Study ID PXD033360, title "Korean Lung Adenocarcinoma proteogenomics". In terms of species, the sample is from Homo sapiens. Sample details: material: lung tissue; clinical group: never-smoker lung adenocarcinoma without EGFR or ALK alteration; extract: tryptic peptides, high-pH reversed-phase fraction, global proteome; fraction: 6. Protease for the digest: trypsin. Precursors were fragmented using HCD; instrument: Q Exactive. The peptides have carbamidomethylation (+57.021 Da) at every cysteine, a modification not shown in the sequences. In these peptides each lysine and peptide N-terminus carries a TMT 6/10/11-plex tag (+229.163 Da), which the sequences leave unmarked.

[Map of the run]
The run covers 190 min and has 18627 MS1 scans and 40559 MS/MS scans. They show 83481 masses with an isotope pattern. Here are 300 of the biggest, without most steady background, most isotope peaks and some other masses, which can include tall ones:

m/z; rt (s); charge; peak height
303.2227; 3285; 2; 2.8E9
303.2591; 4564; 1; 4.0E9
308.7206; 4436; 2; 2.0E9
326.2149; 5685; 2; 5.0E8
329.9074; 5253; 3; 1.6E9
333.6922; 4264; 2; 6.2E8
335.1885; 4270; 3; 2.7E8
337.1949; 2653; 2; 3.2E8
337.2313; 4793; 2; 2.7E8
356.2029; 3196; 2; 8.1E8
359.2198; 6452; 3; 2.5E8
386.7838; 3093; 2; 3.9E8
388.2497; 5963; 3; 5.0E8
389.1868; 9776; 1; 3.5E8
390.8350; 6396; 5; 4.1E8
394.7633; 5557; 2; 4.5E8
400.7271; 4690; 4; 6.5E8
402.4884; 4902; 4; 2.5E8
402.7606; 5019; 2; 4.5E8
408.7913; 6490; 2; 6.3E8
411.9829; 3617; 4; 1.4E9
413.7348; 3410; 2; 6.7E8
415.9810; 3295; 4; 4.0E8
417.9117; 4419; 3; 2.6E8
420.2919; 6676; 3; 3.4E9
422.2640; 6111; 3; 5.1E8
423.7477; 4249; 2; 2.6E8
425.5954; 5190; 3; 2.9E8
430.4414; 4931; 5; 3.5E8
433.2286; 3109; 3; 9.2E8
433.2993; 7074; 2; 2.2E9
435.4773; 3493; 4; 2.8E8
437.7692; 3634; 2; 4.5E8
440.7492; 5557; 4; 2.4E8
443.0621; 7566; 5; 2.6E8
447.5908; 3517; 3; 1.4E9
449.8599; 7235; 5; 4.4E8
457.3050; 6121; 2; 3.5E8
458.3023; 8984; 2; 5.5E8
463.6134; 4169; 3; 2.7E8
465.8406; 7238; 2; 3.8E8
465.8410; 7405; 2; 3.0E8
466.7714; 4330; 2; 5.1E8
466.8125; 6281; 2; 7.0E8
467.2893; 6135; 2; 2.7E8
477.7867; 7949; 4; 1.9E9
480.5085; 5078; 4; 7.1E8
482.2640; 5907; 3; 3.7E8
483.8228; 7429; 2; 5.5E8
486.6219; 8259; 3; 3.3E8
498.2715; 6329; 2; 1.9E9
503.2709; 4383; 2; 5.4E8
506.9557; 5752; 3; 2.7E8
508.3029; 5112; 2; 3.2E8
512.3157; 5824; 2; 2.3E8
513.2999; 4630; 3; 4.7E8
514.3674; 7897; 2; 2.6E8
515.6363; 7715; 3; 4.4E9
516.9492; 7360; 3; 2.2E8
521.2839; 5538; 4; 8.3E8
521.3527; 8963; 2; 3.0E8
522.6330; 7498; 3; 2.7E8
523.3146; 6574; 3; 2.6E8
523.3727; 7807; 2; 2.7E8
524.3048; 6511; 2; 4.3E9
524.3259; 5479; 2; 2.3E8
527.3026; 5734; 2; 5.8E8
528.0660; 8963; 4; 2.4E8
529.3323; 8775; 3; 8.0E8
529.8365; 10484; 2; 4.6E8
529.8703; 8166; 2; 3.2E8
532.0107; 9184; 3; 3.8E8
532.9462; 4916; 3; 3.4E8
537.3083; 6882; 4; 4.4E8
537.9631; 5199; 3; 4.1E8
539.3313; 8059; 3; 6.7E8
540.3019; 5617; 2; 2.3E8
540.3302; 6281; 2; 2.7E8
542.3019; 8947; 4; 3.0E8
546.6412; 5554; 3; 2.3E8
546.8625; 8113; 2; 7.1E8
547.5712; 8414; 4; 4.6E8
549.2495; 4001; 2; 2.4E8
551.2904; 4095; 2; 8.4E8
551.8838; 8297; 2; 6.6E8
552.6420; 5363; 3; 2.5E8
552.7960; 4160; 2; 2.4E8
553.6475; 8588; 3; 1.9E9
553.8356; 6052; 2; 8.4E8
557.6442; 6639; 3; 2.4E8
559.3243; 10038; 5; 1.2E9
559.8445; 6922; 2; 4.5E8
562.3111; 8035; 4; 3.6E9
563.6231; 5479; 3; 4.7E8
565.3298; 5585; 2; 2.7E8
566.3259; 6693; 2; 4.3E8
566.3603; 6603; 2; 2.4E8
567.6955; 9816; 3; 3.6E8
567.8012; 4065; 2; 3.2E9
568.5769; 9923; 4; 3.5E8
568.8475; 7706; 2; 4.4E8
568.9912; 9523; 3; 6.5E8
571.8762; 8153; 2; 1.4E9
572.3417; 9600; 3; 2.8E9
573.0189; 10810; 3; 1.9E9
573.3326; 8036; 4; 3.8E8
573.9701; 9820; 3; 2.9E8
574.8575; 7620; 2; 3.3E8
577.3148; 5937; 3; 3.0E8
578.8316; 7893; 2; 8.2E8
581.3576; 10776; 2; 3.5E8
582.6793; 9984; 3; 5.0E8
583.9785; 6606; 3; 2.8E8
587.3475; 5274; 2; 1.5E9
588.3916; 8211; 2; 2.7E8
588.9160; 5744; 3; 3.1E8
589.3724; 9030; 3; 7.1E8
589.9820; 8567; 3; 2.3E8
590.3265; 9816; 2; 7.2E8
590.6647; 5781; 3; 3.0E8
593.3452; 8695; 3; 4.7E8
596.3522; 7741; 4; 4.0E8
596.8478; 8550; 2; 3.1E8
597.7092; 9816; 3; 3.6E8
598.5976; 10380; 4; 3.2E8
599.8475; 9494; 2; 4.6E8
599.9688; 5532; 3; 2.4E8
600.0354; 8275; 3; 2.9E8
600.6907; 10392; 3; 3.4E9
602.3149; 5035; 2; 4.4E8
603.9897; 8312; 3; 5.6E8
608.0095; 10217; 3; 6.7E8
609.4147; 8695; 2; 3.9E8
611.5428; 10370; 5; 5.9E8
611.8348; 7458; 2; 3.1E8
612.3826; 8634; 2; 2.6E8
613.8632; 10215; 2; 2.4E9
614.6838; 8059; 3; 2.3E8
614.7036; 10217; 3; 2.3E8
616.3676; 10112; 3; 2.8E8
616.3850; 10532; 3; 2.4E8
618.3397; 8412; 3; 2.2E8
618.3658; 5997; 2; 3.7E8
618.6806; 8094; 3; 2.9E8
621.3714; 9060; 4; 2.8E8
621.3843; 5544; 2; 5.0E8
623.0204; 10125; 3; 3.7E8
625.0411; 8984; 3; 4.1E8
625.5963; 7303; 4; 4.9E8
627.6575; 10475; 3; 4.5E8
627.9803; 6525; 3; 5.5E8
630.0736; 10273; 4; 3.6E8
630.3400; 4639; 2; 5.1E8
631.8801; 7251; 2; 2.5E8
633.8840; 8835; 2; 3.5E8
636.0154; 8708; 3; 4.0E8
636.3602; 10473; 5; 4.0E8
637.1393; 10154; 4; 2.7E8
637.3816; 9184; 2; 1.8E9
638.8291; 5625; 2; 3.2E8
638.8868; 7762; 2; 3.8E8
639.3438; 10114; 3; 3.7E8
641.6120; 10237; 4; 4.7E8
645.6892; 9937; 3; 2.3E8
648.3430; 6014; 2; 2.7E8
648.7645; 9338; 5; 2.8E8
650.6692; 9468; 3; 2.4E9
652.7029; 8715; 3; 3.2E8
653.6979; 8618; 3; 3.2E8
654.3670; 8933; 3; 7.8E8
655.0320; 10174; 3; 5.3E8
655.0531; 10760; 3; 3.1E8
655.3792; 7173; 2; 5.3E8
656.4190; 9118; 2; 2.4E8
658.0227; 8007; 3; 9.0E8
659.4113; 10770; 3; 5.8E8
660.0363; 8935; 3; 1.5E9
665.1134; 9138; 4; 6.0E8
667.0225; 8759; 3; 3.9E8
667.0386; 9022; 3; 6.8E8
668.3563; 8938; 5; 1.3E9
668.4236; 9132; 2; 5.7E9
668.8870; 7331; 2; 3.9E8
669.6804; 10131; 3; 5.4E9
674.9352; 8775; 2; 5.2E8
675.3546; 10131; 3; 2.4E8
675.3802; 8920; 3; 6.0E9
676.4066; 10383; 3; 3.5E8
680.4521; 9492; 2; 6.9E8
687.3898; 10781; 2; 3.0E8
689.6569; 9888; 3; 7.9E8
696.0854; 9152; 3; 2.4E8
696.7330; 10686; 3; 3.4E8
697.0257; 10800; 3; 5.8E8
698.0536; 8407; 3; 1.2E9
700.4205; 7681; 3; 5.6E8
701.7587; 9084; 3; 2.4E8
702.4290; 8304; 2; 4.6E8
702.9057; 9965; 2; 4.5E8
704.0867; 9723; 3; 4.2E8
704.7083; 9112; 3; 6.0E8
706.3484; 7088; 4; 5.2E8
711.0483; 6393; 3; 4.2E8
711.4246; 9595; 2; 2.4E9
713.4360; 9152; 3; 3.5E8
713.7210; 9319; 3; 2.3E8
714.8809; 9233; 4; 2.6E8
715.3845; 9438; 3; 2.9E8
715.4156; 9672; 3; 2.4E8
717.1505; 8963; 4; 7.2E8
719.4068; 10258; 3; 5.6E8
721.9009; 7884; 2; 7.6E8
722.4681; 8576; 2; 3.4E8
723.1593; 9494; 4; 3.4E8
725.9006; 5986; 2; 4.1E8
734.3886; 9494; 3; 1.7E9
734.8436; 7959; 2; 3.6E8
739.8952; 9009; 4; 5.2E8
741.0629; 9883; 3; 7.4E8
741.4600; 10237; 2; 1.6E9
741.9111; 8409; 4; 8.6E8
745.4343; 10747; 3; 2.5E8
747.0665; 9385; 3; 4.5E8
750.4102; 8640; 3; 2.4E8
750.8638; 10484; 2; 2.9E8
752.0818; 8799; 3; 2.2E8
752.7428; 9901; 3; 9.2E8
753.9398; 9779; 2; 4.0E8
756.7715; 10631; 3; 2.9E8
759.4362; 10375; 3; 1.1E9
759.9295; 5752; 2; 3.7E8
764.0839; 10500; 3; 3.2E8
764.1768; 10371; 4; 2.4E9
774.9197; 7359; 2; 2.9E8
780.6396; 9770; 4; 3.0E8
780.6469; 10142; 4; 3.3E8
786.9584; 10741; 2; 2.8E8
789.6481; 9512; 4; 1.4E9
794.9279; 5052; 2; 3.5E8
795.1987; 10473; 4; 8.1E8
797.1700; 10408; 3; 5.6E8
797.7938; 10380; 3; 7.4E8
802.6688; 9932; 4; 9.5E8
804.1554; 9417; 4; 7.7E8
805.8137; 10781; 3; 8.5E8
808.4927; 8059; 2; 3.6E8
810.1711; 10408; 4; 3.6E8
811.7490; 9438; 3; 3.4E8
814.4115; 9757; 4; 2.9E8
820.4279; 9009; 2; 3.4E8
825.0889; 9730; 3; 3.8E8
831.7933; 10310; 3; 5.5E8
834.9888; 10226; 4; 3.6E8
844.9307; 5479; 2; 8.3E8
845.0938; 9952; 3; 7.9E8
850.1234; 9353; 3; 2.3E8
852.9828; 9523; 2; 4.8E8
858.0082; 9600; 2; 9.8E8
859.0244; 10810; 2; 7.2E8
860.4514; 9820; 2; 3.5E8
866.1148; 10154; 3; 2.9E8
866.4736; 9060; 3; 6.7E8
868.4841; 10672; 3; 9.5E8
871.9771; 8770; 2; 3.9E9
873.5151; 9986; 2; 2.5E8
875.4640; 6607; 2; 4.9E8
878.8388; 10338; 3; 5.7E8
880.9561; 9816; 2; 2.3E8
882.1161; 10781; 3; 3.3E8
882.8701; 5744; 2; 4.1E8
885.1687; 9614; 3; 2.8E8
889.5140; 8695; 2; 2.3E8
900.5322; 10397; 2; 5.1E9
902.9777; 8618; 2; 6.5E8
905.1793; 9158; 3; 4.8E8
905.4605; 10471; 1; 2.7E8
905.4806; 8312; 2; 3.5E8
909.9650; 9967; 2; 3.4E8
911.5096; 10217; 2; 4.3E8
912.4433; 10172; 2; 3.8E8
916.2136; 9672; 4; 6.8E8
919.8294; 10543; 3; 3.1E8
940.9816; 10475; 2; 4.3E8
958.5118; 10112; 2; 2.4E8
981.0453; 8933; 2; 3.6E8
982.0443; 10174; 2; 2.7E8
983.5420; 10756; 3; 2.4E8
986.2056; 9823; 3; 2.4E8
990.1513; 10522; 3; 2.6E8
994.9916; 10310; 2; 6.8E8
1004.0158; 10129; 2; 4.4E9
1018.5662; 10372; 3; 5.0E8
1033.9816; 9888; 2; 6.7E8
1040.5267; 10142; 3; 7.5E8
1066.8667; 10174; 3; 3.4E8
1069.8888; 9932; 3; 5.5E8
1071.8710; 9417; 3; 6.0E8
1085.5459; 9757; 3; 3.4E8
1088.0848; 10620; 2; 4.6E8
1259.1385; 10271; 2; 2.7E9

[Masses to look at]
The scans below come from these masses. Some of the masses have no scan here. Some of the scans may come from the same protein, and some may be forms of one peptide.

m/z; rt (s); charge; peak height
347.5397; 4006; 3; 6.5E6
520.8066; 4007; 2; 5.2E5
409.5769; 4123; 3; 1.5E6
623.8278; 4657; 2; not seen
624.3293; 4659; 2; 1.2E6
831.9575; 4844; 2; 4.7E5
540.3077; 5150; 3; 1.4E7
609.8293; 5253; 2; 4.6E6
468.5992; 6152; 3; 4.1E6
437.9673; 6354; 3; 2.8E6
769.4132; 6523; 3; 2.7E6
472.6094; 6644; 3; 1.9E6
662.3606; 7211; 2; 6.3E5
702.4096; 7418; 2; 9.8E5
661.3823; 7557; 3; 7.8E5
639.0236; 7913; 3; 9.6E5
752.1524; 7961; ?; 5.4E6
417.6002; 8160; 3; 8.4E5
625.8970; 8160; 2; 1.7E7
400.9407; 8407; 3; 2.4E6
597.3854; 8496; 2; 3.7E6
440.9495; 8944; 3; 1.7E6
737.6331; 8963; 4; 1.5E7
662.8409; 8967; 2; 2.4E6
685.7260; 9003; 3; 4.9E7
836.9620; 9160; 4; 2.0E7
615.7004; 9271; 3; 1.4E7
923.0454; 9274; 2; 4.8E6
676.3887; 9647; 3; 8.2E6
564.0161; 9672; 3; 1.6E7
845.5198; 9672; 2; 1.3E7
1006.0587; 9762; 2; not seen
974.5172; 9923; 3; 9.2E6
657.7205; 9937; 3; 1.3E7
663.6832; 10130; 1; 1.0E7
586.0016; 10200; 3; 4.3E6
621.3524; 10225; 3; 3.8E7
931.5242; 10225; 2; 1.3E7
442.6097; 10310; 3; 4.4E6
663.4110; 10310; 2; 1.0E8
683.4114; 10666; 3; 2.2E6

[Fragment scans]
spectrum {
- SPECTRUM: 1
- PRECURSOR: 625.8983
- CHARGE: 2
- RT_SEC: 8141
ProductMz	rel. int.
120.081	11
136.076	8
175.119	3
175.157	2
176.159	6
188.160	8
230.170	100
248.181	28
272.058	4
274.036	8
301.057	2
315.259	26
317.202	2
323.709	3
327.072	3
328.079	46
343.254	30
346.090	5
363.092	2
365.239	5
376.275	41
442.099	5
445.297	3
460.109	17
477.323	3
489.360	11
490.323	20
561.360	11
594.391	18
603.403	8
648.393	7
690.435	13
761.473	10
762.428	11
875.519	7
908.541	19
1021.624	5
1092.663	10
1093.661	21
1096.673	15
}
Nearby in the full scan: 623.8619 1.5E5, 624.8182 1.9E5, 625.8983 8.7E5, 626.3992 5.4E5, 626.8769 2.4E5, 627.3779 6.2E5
Marked peaks: 120.081 = F immonium; 230.170 = intact tag; 315.259 = a1; 343.254 = b1; 376.275 = y1; 489.360 = y2; 490.323 = b2; 561.360 = b3; 603.403 = y3; 648.393 = b4; 690.435 = y4; 761.473 = y5; 762.428 = b5; 875.519 = b6; 908.541 = y6
Assignment: IFASNLK - 0.99
Source protein: Bystin (BYSL, Q13895)

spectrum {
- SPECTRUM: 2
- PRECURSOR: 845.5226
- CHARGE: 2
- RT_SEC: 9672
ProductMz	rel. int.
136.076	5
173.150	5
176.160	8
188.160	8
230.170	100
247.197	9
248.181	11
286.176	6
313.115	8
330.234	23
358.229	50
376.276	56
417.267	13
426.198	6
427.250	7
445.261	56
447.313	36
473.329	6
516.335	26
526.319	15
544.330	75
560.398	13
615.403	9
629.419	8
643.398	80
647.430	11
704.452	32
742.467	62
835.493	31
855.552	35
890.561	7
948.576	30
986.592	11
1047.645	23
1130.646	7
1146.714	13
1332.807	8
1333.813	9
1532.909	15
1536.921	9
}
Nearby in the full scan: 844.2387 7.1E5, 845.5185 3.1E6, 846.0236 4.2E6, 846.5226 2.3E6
Marked peaks: 230.170 = intact tag; 286.176 = SVV internal; 330.234 = a1; 358.229 = b1; 376.276 = y1; 417.267 = a2; 427.250 = b2-18; 445.261 = b2; 447.313 = y2; 516.335 = a3; 526.319 = b3-18; 544.330 = b3; 560.398 = y3; 615.403 = a4; 629.419 = y4-18; 643.398 = b4; 647.430 = y4; 704.452 = y5; 742.467 = b5; 835.493 = y6; 855.552 = b6; 948.576 = y7; 986.592 = b7; 1047.645 = y8; 1130.646 = b9; 1146.714 = y9; 1332.807 = y11; 1333.813 = y11+i
Assignment: QSVVVLMGSLAK - 0.99
Source protein: Stalled ribosome sensor GCN1 (GCN1, Q92616)

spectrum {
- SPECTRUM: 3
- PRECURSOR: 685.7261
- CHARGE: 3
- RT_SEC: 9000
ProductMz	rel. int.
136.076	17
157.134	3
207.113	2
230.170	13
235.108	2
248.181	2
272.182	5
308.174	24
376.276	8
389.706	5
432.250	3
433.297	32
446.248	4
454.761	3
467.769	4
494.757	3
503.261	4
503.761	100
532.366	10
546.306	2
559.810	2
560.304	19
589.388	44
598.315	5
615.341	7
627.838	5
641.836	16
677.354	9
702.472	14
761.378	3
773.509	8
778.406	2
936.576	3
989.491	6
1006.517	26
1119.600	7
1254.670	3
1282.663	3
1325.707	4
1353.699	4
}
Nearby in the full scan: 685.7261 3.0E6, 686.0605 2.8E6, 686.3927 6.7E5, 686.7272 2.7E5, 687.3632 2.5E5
Marked peaks: 136.076 = Y immonium; 207.113 = YA-28 internal; 230.170 = intact tag; 235.108 = YA internal; 308.174 = b3^2; 376.276 = y1; 389.706 = b4^2; 433.297 = y2; 446.248 = b5^2; 494.757 = b6-18^2; 503.761 = b6^2; 532.366 = y3; 560.304 = b7^2; 589.388 = y4; 598.315 = b3-17; 615.341 = b3; 641.836 = b8^2; 677.354 = b9^2; 702.472 = y5; 761.378 = b4-17; 773.509 = y6; 778.406 = b4; 936.576 = y7; 989.491 = b6-17; 1006.517 = b6; 1119.600 = b7; 1254.670 = a8; 1282.663 = b8; 1325.707 = a9; 1353.699 = b9
Assignment: RNDYLDIYAIGVGK - 0.99
Source protein: Complement C2 (C2, P06681)

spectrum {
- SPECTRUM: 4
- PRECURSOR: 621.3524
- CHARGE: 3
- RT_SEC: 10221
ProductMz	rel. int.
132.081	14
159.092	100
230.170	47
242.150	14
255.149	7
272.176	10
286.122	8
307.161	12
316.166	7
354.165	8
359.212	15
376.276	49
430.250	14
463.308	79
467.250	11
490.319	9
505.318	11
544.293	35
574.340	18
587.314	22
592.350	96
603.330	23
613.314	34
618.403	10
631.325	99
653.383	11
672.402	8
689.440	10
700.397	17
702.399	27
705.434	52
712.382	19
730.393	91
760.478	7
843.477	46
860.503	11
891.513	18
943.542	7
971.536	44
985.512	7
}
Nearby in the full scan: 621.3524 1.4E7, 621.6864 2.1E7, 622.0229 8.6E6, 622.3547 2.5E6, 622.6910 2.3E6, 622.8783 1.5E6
Marked peaks: 159.092 = W immonium; 230.170 = intact tag; 242.150 = LQ internal; 359.212 = b1; 376.276 = y1; 430.250 = b2; 463.308 = y2; 544.293 = b3; 574.340 = y3-18; 592.350 = y3; 603.330 = a4; 613.314 = b4-18; 631.325 = b4; 702.399 = a5; 705.434 = y4; 712.382 = b5-18; 730.393 = b5; 843.477 = b6; 891.513 = y5; 943.542 = a7; 971.536 = b7
Assignment: EANSVLQWLESK - 0.99
Source protein: Microtubule-actin cross-linking factor 1, isoforms 1/2/3/4/5 (MACF1, Q9UPN3)

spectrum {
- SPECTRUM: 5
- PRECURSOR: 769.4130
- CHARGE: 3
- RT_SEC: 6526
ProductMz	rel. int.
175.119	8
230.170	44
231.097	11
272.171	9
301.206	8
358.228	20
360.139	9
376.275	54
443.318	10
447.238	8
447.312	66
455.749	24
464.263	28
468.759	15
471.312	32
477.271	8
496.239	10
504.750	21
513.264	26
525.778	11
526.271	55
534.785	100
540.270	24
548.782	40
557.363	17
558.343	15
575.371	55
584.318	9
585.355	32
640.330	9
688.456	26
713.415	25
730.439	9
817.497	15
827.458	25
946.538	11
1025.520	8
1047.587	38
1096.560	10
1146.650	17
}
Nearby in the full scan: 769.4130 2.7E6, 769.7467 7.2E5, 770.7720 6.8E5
Marked peaks: 230.170 = intact tag; 231.097 = TE internal; 301.206 = b1; 358.228 = b2; 360.139 = TEE internal; 376.275 = y1; 443.318 = a3; 447.312 = y2; 471.312 = b3; 557.363 = y3-18; 558.343 = y3-17; 575.371 = y3; 585.355 = b4; 688.456 = y4; 713.415 = b5; 817.497 = y5; 827.458 = b6; 946.538 = y6; 1025.520 = b8-64; 1047.587 = y7; 1096.560 = b9-64; 1146.650 = y8
Assignment: AGINQNM(ox)DAVTEELQAK - 0.90
Source protein: Microtubule-actin cross-linking factor 1, isoforms 1/2/3/4/5 (MACF1, Q9UPN3)

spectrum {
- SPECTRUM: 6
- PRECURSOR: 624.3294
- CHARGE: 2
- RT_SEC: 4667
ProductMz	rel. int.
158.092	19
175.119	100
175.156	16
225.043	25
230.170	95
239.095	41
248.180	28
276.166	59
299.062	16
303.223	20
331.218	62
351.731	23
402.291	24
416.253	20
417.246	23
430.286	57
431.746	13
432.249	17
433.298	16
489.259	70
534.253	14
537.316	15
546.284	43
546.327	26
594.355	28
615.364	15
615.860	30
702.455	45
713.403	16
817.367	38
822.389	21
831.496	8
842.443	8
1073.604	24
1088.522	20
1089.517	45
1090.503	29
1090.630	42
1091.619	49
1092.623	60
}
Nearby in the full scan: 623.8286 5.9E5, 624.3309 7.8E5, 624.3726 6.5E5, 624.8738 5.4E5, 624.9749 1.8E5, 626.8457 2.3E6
Marked peaks: 158.092 = y1-17; 175.119 = y1; 230.170 = intact tag; 276.166 = y2; 303.223 = a1; 331.218 = b1; 402.291 = a2; 430.286 = b2; 534.253 = y4; 713.403 = b5; 817.367 = y7; 842.443 = b6
Assignment: TVPGEEETR as its M+1 isotope - 0.99
Source protein: Interleukin-1 receptor type 2 (IL1R2, P27930)

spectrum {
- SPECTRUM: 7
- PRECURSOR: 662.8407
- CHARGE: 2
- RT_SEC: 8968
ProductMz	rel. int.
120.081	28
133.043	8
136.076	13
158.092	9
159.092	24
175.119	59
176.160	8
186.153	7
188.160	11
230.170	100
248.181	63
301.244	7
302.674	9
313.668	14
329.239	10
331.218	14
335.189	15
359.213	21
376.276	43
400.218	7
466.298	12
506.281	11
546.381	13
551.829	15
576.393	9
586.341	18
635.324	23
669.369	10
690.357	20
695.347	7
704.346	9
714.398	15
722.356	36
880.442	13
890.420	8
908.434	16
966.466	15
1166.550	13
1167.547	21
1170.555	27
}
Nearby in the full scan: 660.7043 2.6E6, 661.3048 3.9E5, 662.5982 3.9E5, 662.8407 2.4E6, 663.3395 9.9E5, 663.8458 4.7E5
Marked peaks: 120.081 = F immonium; 158.092 = y1-17; 159.092 = W immonium; 175.119 = y1; 230.170 = intact tag; 331.218 = a1; 359.213 = b1; 400.218 = y3-17; 506.281 = b2; 635.324 = b3; 690.357 = y5; 704.346 = b4-18; 722.356 = b4; 880.442 = a5; 890.420 = b5-18; 908.434 = b5; 966.466 = y7
Assignment: EFESWLER - 0.99
Source protein: Microtubule-actin cross-linking factor 1, isoforms 1/2/3/4/5 (MACF1, Q9UPN3)

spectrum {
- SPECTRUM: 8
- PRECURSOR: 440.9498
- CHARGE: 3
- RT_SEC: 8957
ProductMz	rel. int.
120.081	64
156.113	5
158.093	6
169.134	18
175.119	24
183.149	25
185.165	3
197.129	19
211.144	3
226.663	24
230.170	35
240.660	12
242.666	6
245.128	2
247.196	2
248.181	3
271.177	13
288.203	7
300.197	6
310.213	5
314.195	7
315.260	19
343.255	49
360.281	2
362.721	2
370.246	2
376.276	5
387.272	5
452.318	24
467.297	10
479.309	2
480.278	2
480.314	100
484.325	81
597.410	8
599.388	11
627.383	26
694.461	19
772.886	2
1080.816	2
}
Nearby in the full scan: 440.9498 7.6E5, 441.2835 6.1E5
Marked peaks: 120.081 = F immonium; 158.093 = y1-17; 169.134 = PV-28 internal; 175.119 = y1; 183.149 = PI-28 internal; 197.129 = PV internal; 211.144 = PI internal; 230.170 = intact tag; 240.660 = b2^2; 242.666 = y4^2; 245.128 = FP internal; 271.177 = y2-17; 288.203 = y2; 310.213 = IPV internal; 314.195 = b3^2; 315.260 = a1; 343.255 = b1; 362.721 = b4^2; 370.246 = y3-17; 387.272 = y3; 452.318 = a2; 467.297 = y4-17; 480.314 = b2; 484.325 = y4; 597.410 = y5; 599.388 = a3; 627.383 = b3; 694.461 = y6
Assignment: LHFPIPVIR - 0.99
Source protein: Autophagy-related protein 2 homolog B (ATG2B, Q96BY7)

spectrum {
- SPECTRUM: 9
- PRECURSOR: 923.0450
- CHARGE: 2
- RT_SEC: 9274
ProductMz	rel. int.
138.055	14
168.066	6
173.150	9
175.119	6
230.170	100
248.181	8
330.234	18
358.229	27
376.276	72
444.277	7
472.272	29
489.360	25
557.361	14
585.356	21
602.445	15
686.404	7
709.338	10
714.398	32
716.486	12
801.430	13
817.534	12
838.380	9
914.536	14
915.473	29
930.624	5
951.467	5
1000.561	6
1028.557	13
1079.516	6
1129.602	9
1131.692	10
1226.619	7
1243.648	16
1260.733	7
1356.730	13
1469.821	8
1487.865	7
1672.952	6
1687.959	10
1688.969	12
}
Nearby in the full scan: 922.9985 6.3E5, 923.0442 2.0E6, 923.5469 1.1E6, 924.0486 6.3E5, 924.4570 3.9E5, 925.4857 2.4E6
Marked peaks: 230.170 = intact tag; 330.234 = a1; 358.229 = b1; 376.276 = y1; 444.277 = a2; 472.272 = b2; 489.360 = y2; 557.361 = a3; 585.356 = b3; 602.445 = y3; 686.404 = a4; 714.398 = b4; 716.486 = y4; 801.430 = b5; 817.534 = y5; 914.536 = parent-17^2; 915.473 = b6; 930.624 = y6; 1000.561 = a7; 1028.557 = b7; 1129.602 = b8; 1131.692 = y8; 1226.619 = b9-17; 1243.648 = b9; 1260.733 = y9; 1356.730 = b10; 1469.821 = b11; 1487.865 = y11
Assignment: QNLESNLTNLIK - 0.99
Source protein: E3 ubiquitin-protein ligase Midline-1 (MID1, O15344)

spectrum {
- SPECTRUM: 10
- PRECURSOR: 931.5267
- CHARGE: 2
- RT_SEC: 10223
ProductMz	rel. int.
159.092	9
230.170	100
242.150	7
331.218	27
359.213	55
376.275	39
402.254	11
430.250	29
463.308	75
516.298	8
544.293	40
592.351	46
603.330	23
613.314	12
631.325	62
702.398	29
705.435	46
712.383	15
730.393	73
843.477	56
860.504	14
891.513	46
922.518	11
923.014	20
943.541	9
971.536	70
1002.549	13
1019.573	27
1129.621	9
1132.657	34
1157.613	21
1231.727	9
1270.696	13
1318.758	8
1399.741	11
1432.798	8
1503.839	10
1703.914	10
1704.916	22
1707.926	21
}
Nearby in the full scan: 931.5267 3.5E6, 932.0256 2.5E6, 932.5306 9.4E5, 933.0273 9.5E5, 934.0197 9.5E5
Same neutral mass as scan 4, in a different charge state and at about the same time. Shared peaks include scan 4's b5, b6, b7, y1, y2, y3, y4 and y5.
Marked peaks: 159.092 = W immonium; 230.170 = intact tag; 242.150 = LQ internal; 331.218 = a1; 359.213 = b1; 376.275 = y1; 402.254 = a2; 430.250 = b2; 463.308 = y2; 516.298 = a3; 544.293 = b3; 592.351 = y3; 603.330 = a4; 613.314 = b4-18; 631.325 = b4; 702.398 = a5; 705.435 = y4; 712.383 = b5-18; 730.393 = b5; 843.477 = b6; 891.513 = y5; 922.518 = parent-18^2; 923.014 = parent-17^2; 943.541 = a7; 971.536 = b7; 1002.549 = y6-17; 1019.573 = y6; 1129.621 = a8; 1132.657 = y7; 1157.613 = b8; 1231.727 = y8; 1270.696 = b9; 1318.758 = y9; 1399.741 = b10; 1432.798 = y10; 1503.839 = y11
Assignment: EANSVLQWLESK - 0.99
Source protein: Microtubule-actin cross-linking factor 1, isoforms 1/2/3/4/5 (MACF1, Q9UPN3)

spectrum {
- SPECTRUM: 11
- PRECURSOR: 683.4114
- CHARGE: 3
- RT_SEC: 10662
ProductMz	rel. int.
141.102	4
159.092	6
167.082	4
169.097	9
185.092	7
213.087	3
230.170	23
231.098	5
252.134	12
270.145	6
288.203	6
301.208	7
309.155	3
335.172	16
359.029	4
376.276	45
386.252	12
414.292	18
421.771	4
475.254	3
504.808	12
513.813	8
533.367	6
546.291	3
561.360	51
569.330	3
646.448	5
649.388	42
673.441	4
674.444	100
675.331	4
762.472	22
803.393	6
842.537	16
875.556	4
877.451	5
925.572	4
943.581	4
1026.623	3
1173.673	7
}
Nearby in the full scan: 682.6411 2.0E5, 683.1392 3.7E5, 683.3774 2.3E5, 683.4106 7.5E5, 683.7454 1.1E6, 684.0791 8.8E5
Marked peaks: 141.102 = PA-28 internal; 159.092 = W immonium; 169.097 = PA internal; 213.087 = TE-18 internal; 230.170 = intact tag; 231.098 = TE internal; 252.134 = PAT-18 internal; 270.145 = PAT internal; 301.208 = b1; 376.276 = y1; 414.292 = b2; 533.367 = a3; 561.360 = b3; 646.448 = a4; 649.388 = y3; 674.444 = b4; 762.472 = y4; 842.537 = b6; 875.556 = y5; 925.572 = b7-18; 943.581 = b7; 1026.623 = b8-18; 1173.673 = b9
Assignment: ALFLPATTEILSWK - 0.99
Source protein: Microtubule-actin cross-linking factor 1, isoforms 1/2/3/4/5 (MACF1, Q9UPN3)

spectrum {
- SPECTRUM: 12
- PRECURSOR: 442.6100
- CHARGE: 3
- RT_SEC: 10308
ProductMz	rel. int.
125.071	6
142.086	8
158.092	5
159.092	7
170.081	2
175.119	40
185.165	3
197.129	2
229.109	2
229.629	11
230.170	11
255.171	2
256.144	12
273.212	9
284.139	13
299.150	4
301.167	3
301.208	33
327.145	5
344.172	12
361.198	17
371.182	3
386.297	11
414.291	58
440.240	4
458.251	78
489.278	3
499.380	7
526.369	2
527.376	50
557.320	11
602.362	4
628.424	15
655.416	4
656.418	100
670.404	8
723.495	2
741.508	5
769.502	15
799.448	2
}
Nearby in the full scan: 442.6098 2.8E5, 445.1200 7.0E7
Marked peaks: 158.092 = y1-17; 159.092 = W immonium; 175.119 = y1; 197.129 = VP internal; 229.629 = y3^2; 230.170 = intact tag; 256.144 = PW-28 internal; 273.212 = a1; 284.139 = PW internal; 301.208 = b1; 344.172 = y2-17; 361.198 = y2; 386.297 = a2; 414.291 = b2; 440.240 = y3-18; 458.251 = y3; 499.380 = a3; 527.376 = b3; 557.320 = y4; 628.424 = a4; 656.418 = b4; 670.404 = y5; 741.508 = a5; 769.502 = b5; 799.448 = y6
Assignment: ALLELVPWR - 0.99
Source protein: Microtubule-actin cross-linking factor 1, isoforms 1/2/3/4/5 (MACF1, Q9UPN3) (or a close relative)

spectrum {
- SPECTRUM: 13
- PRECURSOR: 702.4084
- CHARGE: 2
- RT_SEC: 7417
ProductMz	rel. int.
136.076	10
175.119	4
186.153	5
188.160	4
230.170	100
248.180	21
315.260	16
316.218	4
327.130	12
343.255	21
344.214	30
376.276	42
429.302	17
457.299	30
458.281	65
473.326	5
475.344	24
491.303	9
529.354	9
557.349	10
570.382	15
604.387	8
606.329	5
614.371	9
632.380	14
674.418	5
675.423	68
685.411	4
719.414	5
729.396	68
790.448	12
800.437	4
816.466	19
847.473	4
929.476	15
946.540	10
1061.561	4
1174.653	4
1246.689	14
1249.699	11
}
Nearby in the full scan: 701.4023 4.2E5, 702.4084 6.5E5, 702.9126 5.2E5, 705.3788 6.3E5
Marked peaks: 230.170 = intact tag; 315.260 = a1; 343.255 = b1; 376.276 = y1; 458.281 = b2; 475.344 = y2; 529.354 = a3; 557.349 = b3; 604.387 = y3; 614.371 = b4; 675.423 = y4; 729.396 = b5; 790.448 = y5; 800.437 = b6; 847.473 = y6; 929.476 = b7; 946.540 = y7; 1061.561 = y8
Assignment: LDVGN(deam)AEVK - 0.99
Source protein: B-cell receptor-associated protein 31 (BCAP31, P51572)

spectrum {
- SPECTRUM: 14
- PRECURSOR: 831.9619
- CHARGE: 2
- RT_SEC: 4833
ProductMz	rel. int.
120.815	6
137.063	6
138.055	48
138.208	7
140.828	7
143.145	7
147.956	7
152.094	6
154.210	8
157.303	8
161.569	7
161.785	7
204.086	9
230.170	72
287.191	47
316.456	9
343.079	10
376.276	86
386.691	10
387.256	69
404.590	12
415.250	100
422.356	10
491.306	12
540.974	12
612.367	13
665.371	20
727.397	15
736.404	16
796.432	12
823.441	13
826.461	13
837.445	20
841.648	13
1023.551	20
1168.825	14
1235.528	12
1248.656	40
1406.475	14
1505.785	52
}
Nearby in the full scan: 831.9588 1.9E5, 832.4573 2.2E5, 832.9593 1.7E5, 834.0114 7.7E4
Marked peaks: 230.170 = intact tag; 287.191 = b1; 376.276 = y1; 387.256 = a2; 415.250 = b2; 491.306 = y2; 665.371 = y4; 727.397 = b5; 736.404 = y5; 823.441 = parent-17^2; 826.461 = b6; 837.445 = y6; 1023.551 = y8; 1248.656 = y10
Assignment: GQPQSVTASSDK - 0.90
Source protein: ADP-ribosylation factor GTPase-activating protein 1 (ARFGAP1, Q8N6T3)

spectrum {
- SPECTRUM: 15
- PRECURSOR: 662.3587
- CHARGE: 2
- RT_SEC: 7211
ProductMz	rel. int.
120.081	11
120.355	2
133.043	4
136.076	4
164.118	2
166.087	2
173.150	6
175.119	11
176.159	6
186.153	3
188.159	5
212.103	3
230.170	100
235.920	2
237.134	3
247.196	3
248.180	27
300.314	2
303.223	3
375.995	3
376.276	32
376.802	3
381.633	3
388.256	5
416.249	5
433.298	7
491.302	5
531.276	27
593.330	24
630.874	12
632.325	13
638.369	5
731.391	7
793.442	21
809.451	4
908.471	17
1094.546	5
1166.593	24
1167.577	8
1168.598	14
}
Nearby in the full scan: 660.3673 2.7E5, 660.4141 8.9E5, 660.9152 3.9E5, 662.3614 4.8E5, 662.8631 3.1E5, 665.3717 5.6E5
Marked peaks: 133.043 = C(cam) immonium; 230.170 = intact tag; 376.276 = y1; 388.256 = a1; 416.249 = b1; 433.298 = y2; 531.276 = b2; 593.330 = y3; 632.325 = b3; 731.391 = b4; 793.442 = y5; 908.471 = y6
Assignment: WDTVCGK - 0.99
Source protein: Microtubule-actin cross-linking factor 1, isoforms 1/2/3/4/5 (MACF1, Q9UPN3)

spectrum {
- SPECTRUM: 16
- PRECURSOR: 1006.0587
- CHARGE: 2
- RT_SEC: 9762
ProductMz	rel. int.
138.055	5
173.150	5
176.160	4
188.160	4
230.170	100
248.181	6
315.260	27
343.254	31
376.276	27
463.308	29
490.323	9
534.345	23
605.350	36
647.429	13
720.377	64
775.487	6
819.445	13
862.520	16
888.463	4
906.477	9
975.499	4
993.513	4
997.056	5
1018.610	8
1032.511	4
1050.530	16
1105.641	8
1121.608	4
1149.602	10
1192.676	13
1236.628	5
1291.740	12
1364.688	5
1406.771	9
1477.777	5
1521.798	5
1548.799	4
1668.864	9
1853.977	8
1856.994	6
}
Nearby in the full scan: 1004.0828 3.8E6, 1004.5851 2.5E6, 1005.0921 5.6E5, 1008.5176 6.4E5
Marked peaks: 230.170 = intact tag; 315.260 = a1; 343.254 = b1; 376.276 = y1; 463.308 = y2; 490.323 = b2; 534.345 = y3; 605.350 = b3; 647.429 = y4; 720.377 = b4; 775.487 = y5; 819.445 = b5; 862.520 = y6; 888.463 = b6-18; 906.477 = b6; 975.499 = b7-18; 993.513 = b7; 997.056 = parent-18^2; 1018.610 = y8; 1032.511 = b8-18; 1050.530 = b8; 1105.641 = y9; 1121.608 = a9; 1149.602 = b9; 1192.676 = y10; 1236.628 = b10; 1291.740 = y11; 1364.688 = b11; 1406.771 = y12; 1477.777 = b12; 1521.798 = y13; 1548.799 = b13; 1668.864 = y14
Assignment: IFDDVSSGVSQLASK - 0.99
Source protein: ADP-ribosylation factor GTPase-activating protein 1 (ARFGAP1, Q8N6T3)

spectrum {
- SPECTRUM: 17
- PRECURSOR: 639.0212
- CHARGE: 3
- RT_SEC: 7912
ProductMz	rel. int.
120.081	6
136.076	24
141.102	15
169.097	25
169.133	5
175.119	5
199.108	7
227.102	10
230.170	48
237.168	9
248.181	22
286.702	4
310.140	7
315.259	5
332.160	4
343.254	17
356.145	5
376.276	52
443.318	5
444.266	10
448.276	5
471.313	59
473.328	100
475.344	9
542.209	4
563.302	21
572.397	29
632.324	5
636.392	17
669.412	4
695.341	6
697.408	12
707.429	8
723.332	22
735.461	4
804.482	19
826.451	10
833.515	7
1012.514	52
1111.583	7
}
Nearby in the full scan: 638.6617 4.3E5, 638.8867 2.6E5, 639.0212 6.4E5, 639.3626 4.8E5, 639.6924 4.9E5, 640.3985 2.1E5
Marked peaks: 136.076 = Y immonium; 141.102 = PA-28 internal; 169.097 = PA internal; 199.108 = PE-28 internal; 227.102 = PE internal; 230.170 = intact tag; 237.168 = y2^2; 315.259 = a1; 332.160 = PAY internal; 343.254 = b1; 356.145 = PEE internal; 376.276 = y1; 443.318 = a2; 471.313 = b2; 473.328 = y2; 542.209 = PEEAD internal; 636.392 = y3; 669.412 = a4; 697.408 = b4; 707.429 = y4; 804.482 = y5; 826.451 = b5; 1012.514 = b7; 1111.583 = b8
Assignment: LQPEEADVPAYPK - 0.99
Source protein: Death-inducer obliterator 1 (DIDO1, Q9BTC0)

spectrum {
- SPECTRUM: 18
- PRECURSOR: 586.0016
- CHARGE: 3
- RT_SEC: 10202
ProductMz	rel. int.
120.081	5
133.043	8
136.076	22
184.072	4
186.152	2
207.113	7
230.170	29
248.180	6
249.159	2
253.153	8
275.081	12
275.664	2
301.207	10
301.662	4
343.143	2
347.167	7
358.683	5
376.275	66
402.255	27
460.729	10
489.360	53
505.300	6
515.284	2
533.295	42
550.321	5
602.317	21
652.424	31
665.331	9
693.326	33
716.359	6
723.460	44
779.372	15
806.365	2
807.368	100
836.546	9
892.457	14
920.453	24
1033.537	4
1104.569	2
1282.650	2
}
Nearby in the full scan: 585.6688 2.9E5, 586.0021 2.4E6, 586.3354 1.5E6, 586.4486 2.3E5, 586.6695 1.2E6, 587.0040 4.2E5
Marked peaks: 133.043 = C(cam) immonium; 136.076 = Y immonium; 230.170 = intact tag; 275.081 = CN internal; 301.207 = b1; 376.275 = y1; 402.255 = b2; 489.360 = y2; 505.300 = a3; 515.284 = b3-18; 533.295 = b3; 652.424 = y3; 665.331 = a4; 693.326 = b4; 723.460 = y4; 779.372 = a5; 807.368 = b5; 836.546 = y5; 892.457 = a6; 920.453 = b6; 1033.537 = b7; 1104.569 = b8
Assignment: ATMCNLLAYLK - 0.99
Source protein: Interferon-induced protein with tetratricopeptide repeats 2 (IFIT2, P09913)

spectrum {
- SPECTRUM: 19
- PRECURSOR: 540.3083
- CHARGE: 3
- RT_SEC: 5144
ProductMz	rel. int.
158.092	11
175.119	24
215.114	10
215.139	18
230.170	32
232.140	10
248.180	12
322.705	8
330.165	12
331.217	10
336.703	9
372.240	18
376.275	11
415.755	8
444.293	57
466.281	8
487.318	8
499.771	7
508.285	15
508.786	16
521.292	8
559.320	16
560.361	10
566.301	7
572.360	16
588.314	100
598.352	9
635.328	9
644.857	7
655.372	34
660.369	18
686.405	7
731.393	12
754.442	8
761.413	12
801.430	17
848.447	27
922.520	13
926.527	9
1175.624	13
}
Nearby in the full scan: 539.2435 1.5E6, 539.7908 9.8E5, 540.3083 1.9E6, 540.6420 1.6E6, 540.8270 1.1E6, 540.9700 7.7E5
Marked peaks: 158.092 = y1-17; 175.119 = y1; 215.114 = y2-17; 230.170 = intact tag; 232.140 = y2; 330.165 = TDL internal; 336.703 = b4^2; 444.293 = y4; 487.318 = b2; 559.320 = y5; 588.314 = b9^2; 598.352 = b3-17; 644.857 = b10^2; 655.372 = b4-17; 660.369 = y6; 754.442 = b5-17; 761.413 = y7; 848.447 = y8; 1175.624 = b9
Assignment: RTQGVSTTDLVGR - 0.99
Source protein: Ethanolamine-phosphate cytidylyltransferase (PCYT2, Q99447)

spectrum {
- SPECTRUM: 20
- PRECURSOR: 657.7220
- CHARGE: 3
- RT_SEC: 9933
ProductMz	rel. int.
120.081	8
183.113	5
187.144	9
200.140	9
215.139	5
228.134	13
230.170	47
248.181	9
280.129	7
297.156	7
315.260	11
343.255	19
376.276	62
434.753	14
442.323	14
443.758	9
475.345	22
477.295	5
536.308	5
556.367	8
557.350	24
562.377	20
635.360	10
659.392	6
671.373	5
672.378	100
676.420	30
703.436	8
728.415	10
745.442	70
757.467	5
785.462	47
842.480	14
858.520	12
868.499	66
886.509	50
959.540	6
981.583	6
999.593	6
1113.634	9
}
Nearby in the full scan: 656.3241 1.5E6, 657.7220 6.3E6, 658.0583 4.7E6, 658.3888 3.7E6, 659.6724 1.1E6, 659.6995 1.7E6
Marked peaks: 120.081 = F immonium; 230.170 = intact tag; 315.260 = a1; 343.255 = b1; 376.276 = y1; 556.367 = b3; 703.436 = b4
Assignment: INVFM(ox)AVPTIYTK - 0.80 / something else - 0.20
Source protein: Malonate--CoA ligase ACSF3, mitochondrial (ACSF3, Q4G176), if the peptide is right

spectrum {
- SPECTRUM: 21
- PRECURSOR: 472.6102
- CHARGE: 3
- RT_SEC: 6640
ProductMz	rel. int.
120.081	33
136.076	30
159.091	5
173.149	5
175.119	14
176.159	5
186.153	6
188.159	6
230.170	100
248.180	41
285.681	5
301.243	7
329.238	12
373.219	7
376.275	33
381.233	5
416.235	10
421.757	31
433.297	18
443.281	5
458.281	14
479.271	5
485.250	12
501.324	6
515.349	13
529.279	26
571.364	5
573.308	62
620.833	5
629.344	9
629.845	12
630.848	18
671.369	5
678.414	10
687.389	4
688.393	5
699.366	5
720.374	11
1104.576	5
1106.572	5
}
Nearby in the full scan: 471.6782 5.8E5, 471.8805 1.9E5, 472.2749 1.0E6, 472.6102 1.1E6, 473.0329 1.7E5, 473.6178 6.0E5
Marked peaks: 120.081 = F immonium; 136.076 = Y immonium; 230.170 = intact tag; 301.243 = a1; 329.238 = b1; 376.275 = y1; 421.757 = y4^2; 458.281 = b2; 479.271 = y5^2; 515.349 = y2-17; 573.308 = b3; 678.414 = y3-17; 720.374 = b4
Assignment: VEDFYRK as its M+1 isotope - 0.99
Source protein: Microtubule-actin cross-linking factor 1, isoforms 1/2/3/4/5 (MACF1, Q9UPN3)

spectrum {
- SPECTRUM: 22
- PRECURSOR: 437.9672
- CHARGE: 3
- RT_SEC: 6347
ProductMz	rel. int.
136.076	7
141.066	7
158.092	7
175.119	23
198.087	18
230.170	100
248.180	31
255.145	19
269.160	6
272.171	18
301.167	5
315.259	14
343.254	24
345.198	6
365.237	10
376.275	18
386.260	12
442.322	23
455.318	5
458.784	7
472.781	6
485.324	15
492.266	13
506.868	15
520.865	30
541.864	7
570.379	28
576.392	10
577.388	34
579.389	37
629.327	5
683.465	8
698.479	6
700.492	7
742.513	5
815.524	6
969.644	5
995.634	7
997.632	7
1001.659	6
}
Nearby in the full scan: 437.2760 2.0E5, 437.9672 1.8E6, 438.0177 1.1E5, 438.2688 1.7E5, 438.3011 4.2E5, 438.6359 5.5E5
Marked peaks: 158.092 = y1-17; 175.119 = y1; 230.170 = intact tag; 255.145 = y2-17; 272.171 = y2; 315.259 = a1; 343.254 = b1; 442.322 = b2; 485.324 = y6^2; 520.865 = b5^2; 570.379 = b3; 683.465 = b4; 698.479 = VQLK internal; 742.513 = y4; 969.644 = y6
Assignment: IVQLKPR - 0.99
Source protein: Microtubule-actin cross-linking factor 1, isoforms 1/2/3/4/5 (MACF1, Q9UPN3) (or a close relative)

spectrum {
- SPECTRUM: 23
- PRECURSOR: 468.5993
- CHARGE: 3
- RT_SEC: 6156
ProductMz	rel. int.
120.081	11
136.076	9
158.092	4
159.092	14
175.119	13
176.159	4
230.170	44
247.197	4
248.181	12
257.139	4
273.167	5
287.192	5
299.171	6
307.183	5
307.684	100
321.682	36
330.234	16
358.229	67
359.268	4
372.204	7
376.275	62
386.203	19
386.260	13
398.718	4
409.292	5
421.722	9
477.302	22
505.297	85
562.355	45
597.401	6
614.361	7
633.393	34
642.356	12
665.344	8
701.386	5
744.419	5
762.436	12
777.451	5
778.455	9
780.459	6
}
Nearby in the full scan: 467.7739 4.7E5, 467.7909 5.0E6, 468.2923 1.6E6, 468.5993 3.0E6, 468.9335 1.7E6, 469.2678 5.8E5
Marked peaks: 120.081 = F immonium; 159.092 = W immonium; 230.170 = intact tag; 273.167 = y2-17^2; 321.682 = b3^2; 330.234 = a1; 358.229 = b1; 376.275 = y1; 386.203 = b4^2; 421.722 = b5^2; 477.302 = a2; 505.297 = b2; 562.355 = y2; 614.361 = a3; 633.393 = y3; 642.356 = b3; 744.419 = y4-18; 762.436 = y4
Assignment: QFHEAWK - 0.99
Source protein: Microtubule-actin cross-linking factor 1, isoforms 1/2/3/4/5 (MACF1, Q9UPN3)

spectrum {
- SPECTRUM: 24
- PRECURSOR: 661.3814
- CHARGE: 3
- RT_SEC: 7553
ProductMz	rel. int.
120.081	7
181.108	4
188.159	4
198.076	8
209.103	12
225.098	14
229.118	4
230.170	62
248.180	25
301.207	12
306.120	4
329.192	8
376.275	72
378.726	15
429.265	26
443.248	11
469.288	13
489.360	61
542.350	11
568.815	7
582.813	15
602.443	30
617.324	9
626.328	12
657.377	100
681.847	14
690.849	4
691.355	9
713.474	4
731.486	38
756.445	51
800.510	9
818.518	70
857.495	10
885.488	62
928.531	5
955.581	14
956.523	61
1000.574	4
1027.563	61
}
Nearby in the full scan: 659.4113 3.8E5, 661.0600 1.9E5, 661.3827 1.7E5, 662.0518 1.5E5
Marked peaks: 181.108 = AH-28 internal; 209.103 = AH internal; 225.098 = HS internal; 229.118 = LD internal; 230.170 = intact tag; 301.207 = b1; 376.275 = y1; 429.265 = b2; 443.248 = SEIL internal; 469.288 = y6-18^2; 489.360 = y2; 542.350 = b3; 582.813 = b9^2; 602.443 = y3; 617.324 = b10-18^2; 626.328 = b10^2; 657.377 = b4; 681.847 = b11-18^2; 690.849 = b11^2; 713.474 = y4-18; 731.486 = y4; 756.445 = b5; 800.510 = y5-18; 818.518 = y5; 857.495 = a6; 885.488 = b6; 928.531 = a7; 955.581 = y6; 956.523 = b7; 1027.563 = b8
Assignment: AQLDVEAAHSEILK - 0.99
Source protein: Syntaxin-5 (STX5, Q13190)

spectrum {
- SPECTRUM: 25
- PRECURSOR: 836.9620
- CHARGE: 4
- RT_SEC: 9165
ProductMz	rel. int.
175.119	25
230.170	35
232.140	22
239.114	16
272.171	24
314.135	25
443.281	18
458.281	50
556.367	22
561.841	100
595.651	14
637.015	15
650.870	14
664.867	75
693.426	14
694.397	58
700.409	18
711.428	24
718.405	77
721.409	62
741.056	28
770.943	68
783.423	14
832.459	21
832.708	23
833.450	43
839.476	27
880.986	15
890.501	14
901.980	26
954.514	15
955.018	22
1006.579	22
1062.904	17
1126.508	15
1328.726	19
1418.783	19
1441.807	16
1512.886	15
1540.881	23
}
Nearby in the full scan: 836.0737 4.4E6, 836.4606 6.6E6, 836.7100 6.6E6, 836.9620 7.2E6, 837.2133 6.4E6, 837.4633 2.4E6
Marked peaks: 175.119 = y1; 230.170 = intact tag; 239.114 = HT internal; 272.171 = y2; 314.135 = PTD internal; 458.281 = b2; 561.841 = y10^2; 664.867 = b9^2; 694.397 = y6-17; 700.409 = b4; 711.428 = y6; 718.405 = y13^2; 721.409 = b10^2; 741.056 = b17^3; 770.943 = b11^2; 833.450 = y15^2; 839.476 = b12^2; 880.986 = b13-18^2; 901.980 = y16^2; 954.514 = b14^2; 955.018 = b14^2+i; 1006.579 = y9-17; 1328.726 = b9; 1418.783 = y13-17; 1441.807 = b10; 1512.886 = a11; 1540.881 = b11
Assignment: LDLERETIELVHTEPTDVAQLPSRVPR as its M+2 isotope - 0.90
Source protein: Twinfilin-2 (TWF2, Q6IBS0)

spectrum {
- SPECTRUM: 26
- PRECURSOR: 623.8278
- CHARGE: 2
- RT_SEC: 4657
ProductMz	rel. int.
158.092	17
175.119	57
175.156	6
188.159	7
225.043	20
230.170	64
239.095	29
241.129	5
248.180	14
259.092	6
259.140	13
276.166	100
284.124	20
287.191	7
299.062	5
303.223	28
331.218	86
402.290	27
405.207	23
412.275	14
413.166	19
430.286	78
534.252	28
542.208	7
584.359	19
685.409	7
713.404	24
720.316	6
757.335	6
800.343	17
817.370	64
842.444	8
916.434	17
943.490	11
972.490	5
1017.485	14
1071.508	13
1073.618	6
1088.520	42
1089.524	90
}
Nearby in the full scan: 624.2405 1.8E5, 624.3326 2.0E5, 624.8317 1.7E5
Marked peaks: 158.092 = y1-17; 175.119 = y1; 230.170 = intact tag; 259.092 = EE internal; 259.140 = y2-17; 276.166 = y2; 284.124 = PGE internal; 303.223 = a1; 331.218 = b1; 402.290 = a2; 405.207 = y3; 412.275 = b2-18; 413.166 = PGEE internal; 430.286 = b2; 534.252 = y4; 542.208 = PGEEE internal; 584.359 = b4; 685.409 = a5; 713.404 = b5; 720.316 = y6; 800.343 = y7-17; 817.370 = y7; 842.444 = b6; 916.434 = y8
Assignment: TVPGEEETR - 0.99
Source protein: Interleukin-1 receptor type 2 (IL1R2, P27930)

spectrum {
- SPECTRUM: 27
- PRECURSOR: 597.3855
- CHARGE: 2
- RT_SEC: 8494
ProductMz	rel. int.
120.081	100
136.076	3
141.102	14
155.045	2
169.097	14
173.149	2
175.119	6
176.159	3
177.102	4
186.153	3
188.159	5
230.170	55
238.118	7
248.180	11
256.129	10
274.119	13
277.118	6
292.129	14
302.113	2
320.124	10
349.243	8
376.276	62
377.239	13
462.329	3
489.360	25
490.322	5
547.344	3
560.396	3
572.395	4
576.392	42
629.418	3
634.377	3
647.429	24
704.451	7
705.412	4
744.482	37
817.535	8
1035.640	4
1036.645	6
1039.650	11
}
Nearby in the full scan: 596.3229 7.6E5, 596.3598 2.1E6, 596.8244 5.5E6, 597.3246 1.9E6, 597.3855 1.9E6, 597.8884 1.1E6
Marked peaks: 120.081 = F immonium; 230.170 = intact tag; 349.243 = a1; 376.276 = y1; 377.239 = b1; 462.329 = a2; 489.360 = y2; 490.322 = b2; 547.344 = b3; 629.418 = y4-18; 647.429 = y4; 704.451 = y5; 705.412 = b5; 817.535 = y6
Assignment: FIGTGIK - 0.98
Source protein: Autophagy-related protein 2 homolog B (ATG2B, Q96BY7)

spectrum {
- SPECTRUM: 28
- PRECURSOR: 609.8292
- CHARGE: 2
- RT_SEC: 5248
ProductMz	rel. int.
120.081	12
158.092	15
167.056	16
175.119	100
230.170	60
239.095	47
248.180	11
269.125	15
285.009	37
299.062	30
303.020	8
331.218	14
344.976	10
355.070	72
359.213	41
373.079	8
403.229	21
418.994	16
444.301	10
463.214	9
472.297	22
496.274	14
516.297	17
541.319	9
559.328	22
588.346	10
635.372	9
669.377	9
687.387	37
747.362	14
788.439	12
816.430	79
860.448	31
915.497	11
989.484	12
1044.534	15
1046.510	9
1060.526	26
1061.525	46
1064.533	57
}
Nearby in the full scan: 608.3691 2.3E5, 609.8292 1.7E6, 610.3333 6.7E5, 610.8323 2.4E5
Marked peaks: 158.092 = y1-17; 175.119 = y1; 230.170 = intact tag; 331.218 = a1; 359.213 = b1; 403.229 = y3; 444.301 = a2; 472.297 = b2; 541.319 = b3-18; 559.328 = b3; 669.377 = b4-18; 687.387 = b4; 747.362 = y6; 788.439 = a5; 816.430 = b5; 860.448 = y7; 915.497 = b6; 1044.534 = b7
Assignment: ELSQEVER - 0.99
Source protein: Filamin A-interacting protein 1-like (FILIP1L, Q4L180)

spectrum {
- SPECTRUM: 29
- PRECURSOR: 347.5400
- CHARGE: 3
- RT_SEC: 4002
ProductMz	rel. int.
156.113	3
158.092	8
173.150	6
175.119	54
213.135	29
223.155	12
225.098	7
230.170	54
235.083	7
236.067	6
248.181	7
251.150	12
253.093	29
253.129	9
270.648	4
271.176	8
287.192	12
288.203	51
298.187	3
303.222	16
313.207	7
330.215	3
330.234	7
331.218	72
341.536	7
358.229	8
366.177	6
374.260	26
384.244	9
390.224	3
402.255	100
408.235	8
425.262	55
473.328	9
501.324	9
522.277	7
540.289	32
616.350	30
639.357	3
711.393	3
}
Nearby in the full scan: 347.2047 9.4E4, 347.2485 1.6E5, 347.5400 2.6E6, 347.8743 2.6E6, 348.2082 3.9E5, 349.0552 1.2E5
Marked peaks: 158.092 = y1-17; 175.119 = y1; 213.135 = y3^2; 223.155 = HI-28 internal; 225.098 = DH-28 internal; 230.170 = intact tag; 251.150 = HI internal; 253.093 = DH internal; 270.648 = y4^2; 271.176 = y2-17; 288.203 = y2; 303.222 = a1; 331.218 = b1; 341.536 = parent-18^3; 366.177 = DHI internal; 374.260 = a2; 384.244 = b2-18; 402.255 = b2; 408.235 = y3-17; 425.262 = y3; 473.328 = a3; 501.324 = b3; 522.277 = y4-18; 540.289 = y4; 616.350 = b4; 639.357 = y5
Assignment: TAVDHIR - 0.99
Source protein: Complement C2 (C2, P06681)

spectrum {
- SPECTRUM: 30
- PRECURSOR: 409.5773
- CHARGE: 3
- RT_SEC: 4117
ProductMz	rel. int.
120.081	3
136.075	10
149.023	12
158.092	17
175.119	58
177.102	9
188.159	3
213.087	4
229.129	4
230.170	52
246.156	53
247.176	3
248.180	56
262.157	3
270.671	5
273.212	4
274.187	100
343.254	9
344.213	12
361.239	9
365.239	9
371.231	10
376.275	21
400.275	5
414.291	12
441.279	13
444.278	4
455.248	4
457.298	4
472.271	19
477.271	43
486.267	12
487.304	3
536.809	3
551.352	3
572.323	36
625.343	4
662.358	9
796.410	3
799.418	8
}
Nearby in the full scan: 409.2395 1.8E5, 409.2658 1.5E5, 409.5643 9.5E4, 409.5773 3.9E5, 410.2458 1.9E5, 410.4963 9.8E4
Marked peaks: 158.092 = y1-17; 175.119 = y1; 213.087 = PD internal; 230.170 = intact tag; 274.187 = y2; 344.213 = b1; 371.231 = b4^2; 444.278 = a2; 455.248 = b2-17; 472.271 = b2; 477.271 = b6^2; 486.267 = y4; 625.343 = y5-17
Assignment: NQIRPDVR - 0.99
Source protein: Autophagy-related protein 2 homolog B (ATG2B, Q96BY7)

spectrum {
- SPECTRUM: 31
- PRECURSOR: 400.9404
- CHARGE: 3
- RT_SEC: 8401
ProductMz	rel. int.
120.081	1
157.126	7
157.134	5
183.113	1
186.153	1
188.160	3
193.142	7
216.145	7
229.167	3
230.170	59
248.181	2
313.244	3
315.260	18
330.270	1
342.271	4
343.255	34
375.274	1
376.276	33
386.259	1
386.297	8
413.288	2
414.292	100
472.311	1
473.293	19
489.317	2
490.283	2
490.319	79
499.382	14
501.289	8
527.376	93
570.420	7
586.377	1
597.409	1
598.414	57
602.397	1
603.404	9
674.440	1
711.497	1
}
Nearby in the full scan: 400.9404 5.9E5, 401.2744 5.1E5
Marked peaks: 230.170 = intact tag; 315.260 = a1; 343.255 = b1; 376.276 = y1; 386.297 = a2; 414.292 = b2; 472.311 = y2-18; 473.293 = y2-17; 490.319 = y2; 499.382 = a3; 527.376 = b3; 570.420 = a4; 586.377 = y3-17; 598.414 = b4; 603.404 = y3; 674.440 = y4; 711.497 = b5
Assignment: LALALNK - 0.60 / IALALNK - 0.40
The sequence fits with Ile and with Leu.
Source protein: Stalled ribosome sensor GCN1 (GCN1, Q92616) (or a close relative)

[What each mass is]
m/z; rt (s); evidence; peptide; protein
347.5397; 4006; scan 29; TAVDHIR; C2
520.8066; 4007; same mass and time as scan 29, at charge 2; TAVDHIR; C2
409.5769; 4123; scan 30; NQIRPDVR; ATG2B
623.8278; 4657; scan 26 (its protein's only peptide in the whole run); TVPGEEETR; IL1R2 (rests on one peptide)
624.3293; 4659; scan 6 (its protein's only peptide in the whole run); TVPGEEETR as its M+1 isotope; IL1R2 (rests on one peptide)
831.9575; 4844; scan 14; GQPQSVTASSDK; ARFGAP1
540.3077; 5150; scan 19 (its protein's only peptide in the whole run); RTQGVSTTDLVGR; PCYT2 (rests on one peptide)
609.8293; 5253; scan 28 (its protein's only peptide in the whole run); ELSQEVER; FILIP1L (rests on one peptide)
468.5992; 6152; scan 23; QFHEAWK; MACF1
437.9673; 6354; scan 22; IVQLKPR; MACF1 (or a close relative)
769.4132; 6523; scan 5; AGINQNM(ox)DAVTEELQAK; MACF1
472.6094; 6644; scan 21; VEDFYRK as its M+1 isotope; MACF1
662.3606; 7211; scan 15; WDTVCGK; MACF1
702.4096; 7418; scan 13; LDVGN(deam)AEVK; BCAP31
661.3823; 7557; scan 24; AQLDVEAAHSEILK; STX5
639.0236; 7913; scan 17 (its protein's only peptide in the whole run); LQPEEADVPAYPK; DIDO1 (rests on one peptide)
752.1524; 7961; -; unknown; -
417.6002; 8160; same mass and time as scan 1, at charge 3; IFASNLK; BYSL
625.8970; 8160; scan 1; IFASNLK; BYSL
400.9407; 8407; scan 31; LALALNK (I or L uncertain); GCN1 (or a close relative)
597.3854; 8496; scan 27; FIGTGIK; ATG2B
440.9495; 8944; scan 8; LHFPIPVIR; ATG2B
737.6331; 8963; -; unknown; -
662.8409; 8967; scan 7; EFESWLER; MACF1
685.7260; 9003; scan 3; RNDYLDIYAIGVGK; C2
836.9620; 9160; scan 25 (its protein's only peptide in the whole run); LDLERETIELVHTEPTDVAQLPSRVPR as its M+2 isotope; TWF2 (rests on one peptide)
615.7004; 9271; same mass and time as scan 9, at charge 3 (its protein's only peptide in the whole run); QNLESNLTNLIK; MID1 (rests on one peptide)
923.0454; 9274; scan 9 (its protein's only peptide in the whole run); QNLESNLTNLIK; MID1 (rests on one peptide)
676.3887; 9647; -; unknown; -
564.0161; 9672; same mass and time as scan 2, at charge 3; QSVVVLMGSLAK; GCN1
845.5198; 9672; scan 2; QSVVVLMGSLAK; GCN1
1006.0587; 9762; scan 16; IFDDVSSGVSQLASK; ARFGAP1
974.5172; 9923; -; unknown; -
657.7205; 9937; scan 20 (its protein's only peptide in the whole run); INVFM(ox)AVPTIYTK (uncertain); ACSF3, if the peptide is right (rests on one peptide)
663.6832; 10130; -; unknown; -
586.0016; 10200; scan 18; ATMCNLLAYLK; IFIT2
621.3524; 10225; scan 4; EANSVLQWLESK; MACF1
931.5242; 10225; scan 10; EANSVLQWLESK; MACF1
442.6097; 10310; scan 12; ALLELVPWR; MACF1 (or a close relative)
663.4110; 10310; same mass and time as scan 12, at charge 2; ALLELVPWR; MACF1 (or a close relative)
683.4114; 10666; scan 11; ALFLPATTEILSWK; MACF1

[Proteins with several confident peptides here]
- Scans 2 and 31: 2 peptides of Stalled ribosome sensor GCN1 (GCN1, Q92616). These scans cover residues 1237-1243 and 1317-1328 of its 2671 residues. 1 of the peptides could also come from a close relative.
- Scans 3 and 29: 2 peptides of Complement C2 (C2, P06681). These scans cover residues 387-393 and 402-415 of its 752 residues.
- Scans 4, 5, 7, 10, 11, 12, 15, 21, 22 and 23: 9 peptides of Microtubule-actin cross-linking factor 1, isoforms 1/2/3/4/5 (MACF1, Q9UPN3). These scans cover residues 855-861, 1893-1906, 3893-3900, 4473-4484, 4990-5006, 5235-5241, 5628-5636, 6555-6561 and 6642-6648 of its 7388 residues. 2 of the peptides could also come from a close relative.
- Scans 8, 27 and 30: 3 peptides of Autophagy-related protein 2 homolog B (ATG2B, Q96BY7). These scans cover residues 578-584, 1539-1547 and 2059-2066 of its 2078 residues.
- Scans 14 and 16: 2 peptides of ADP-ribosylation factor GTPase-activating protein 1 (ARFGAP1, Q8N6T3). These scans cover residues 151-162 and 264-278 of its 406 residues.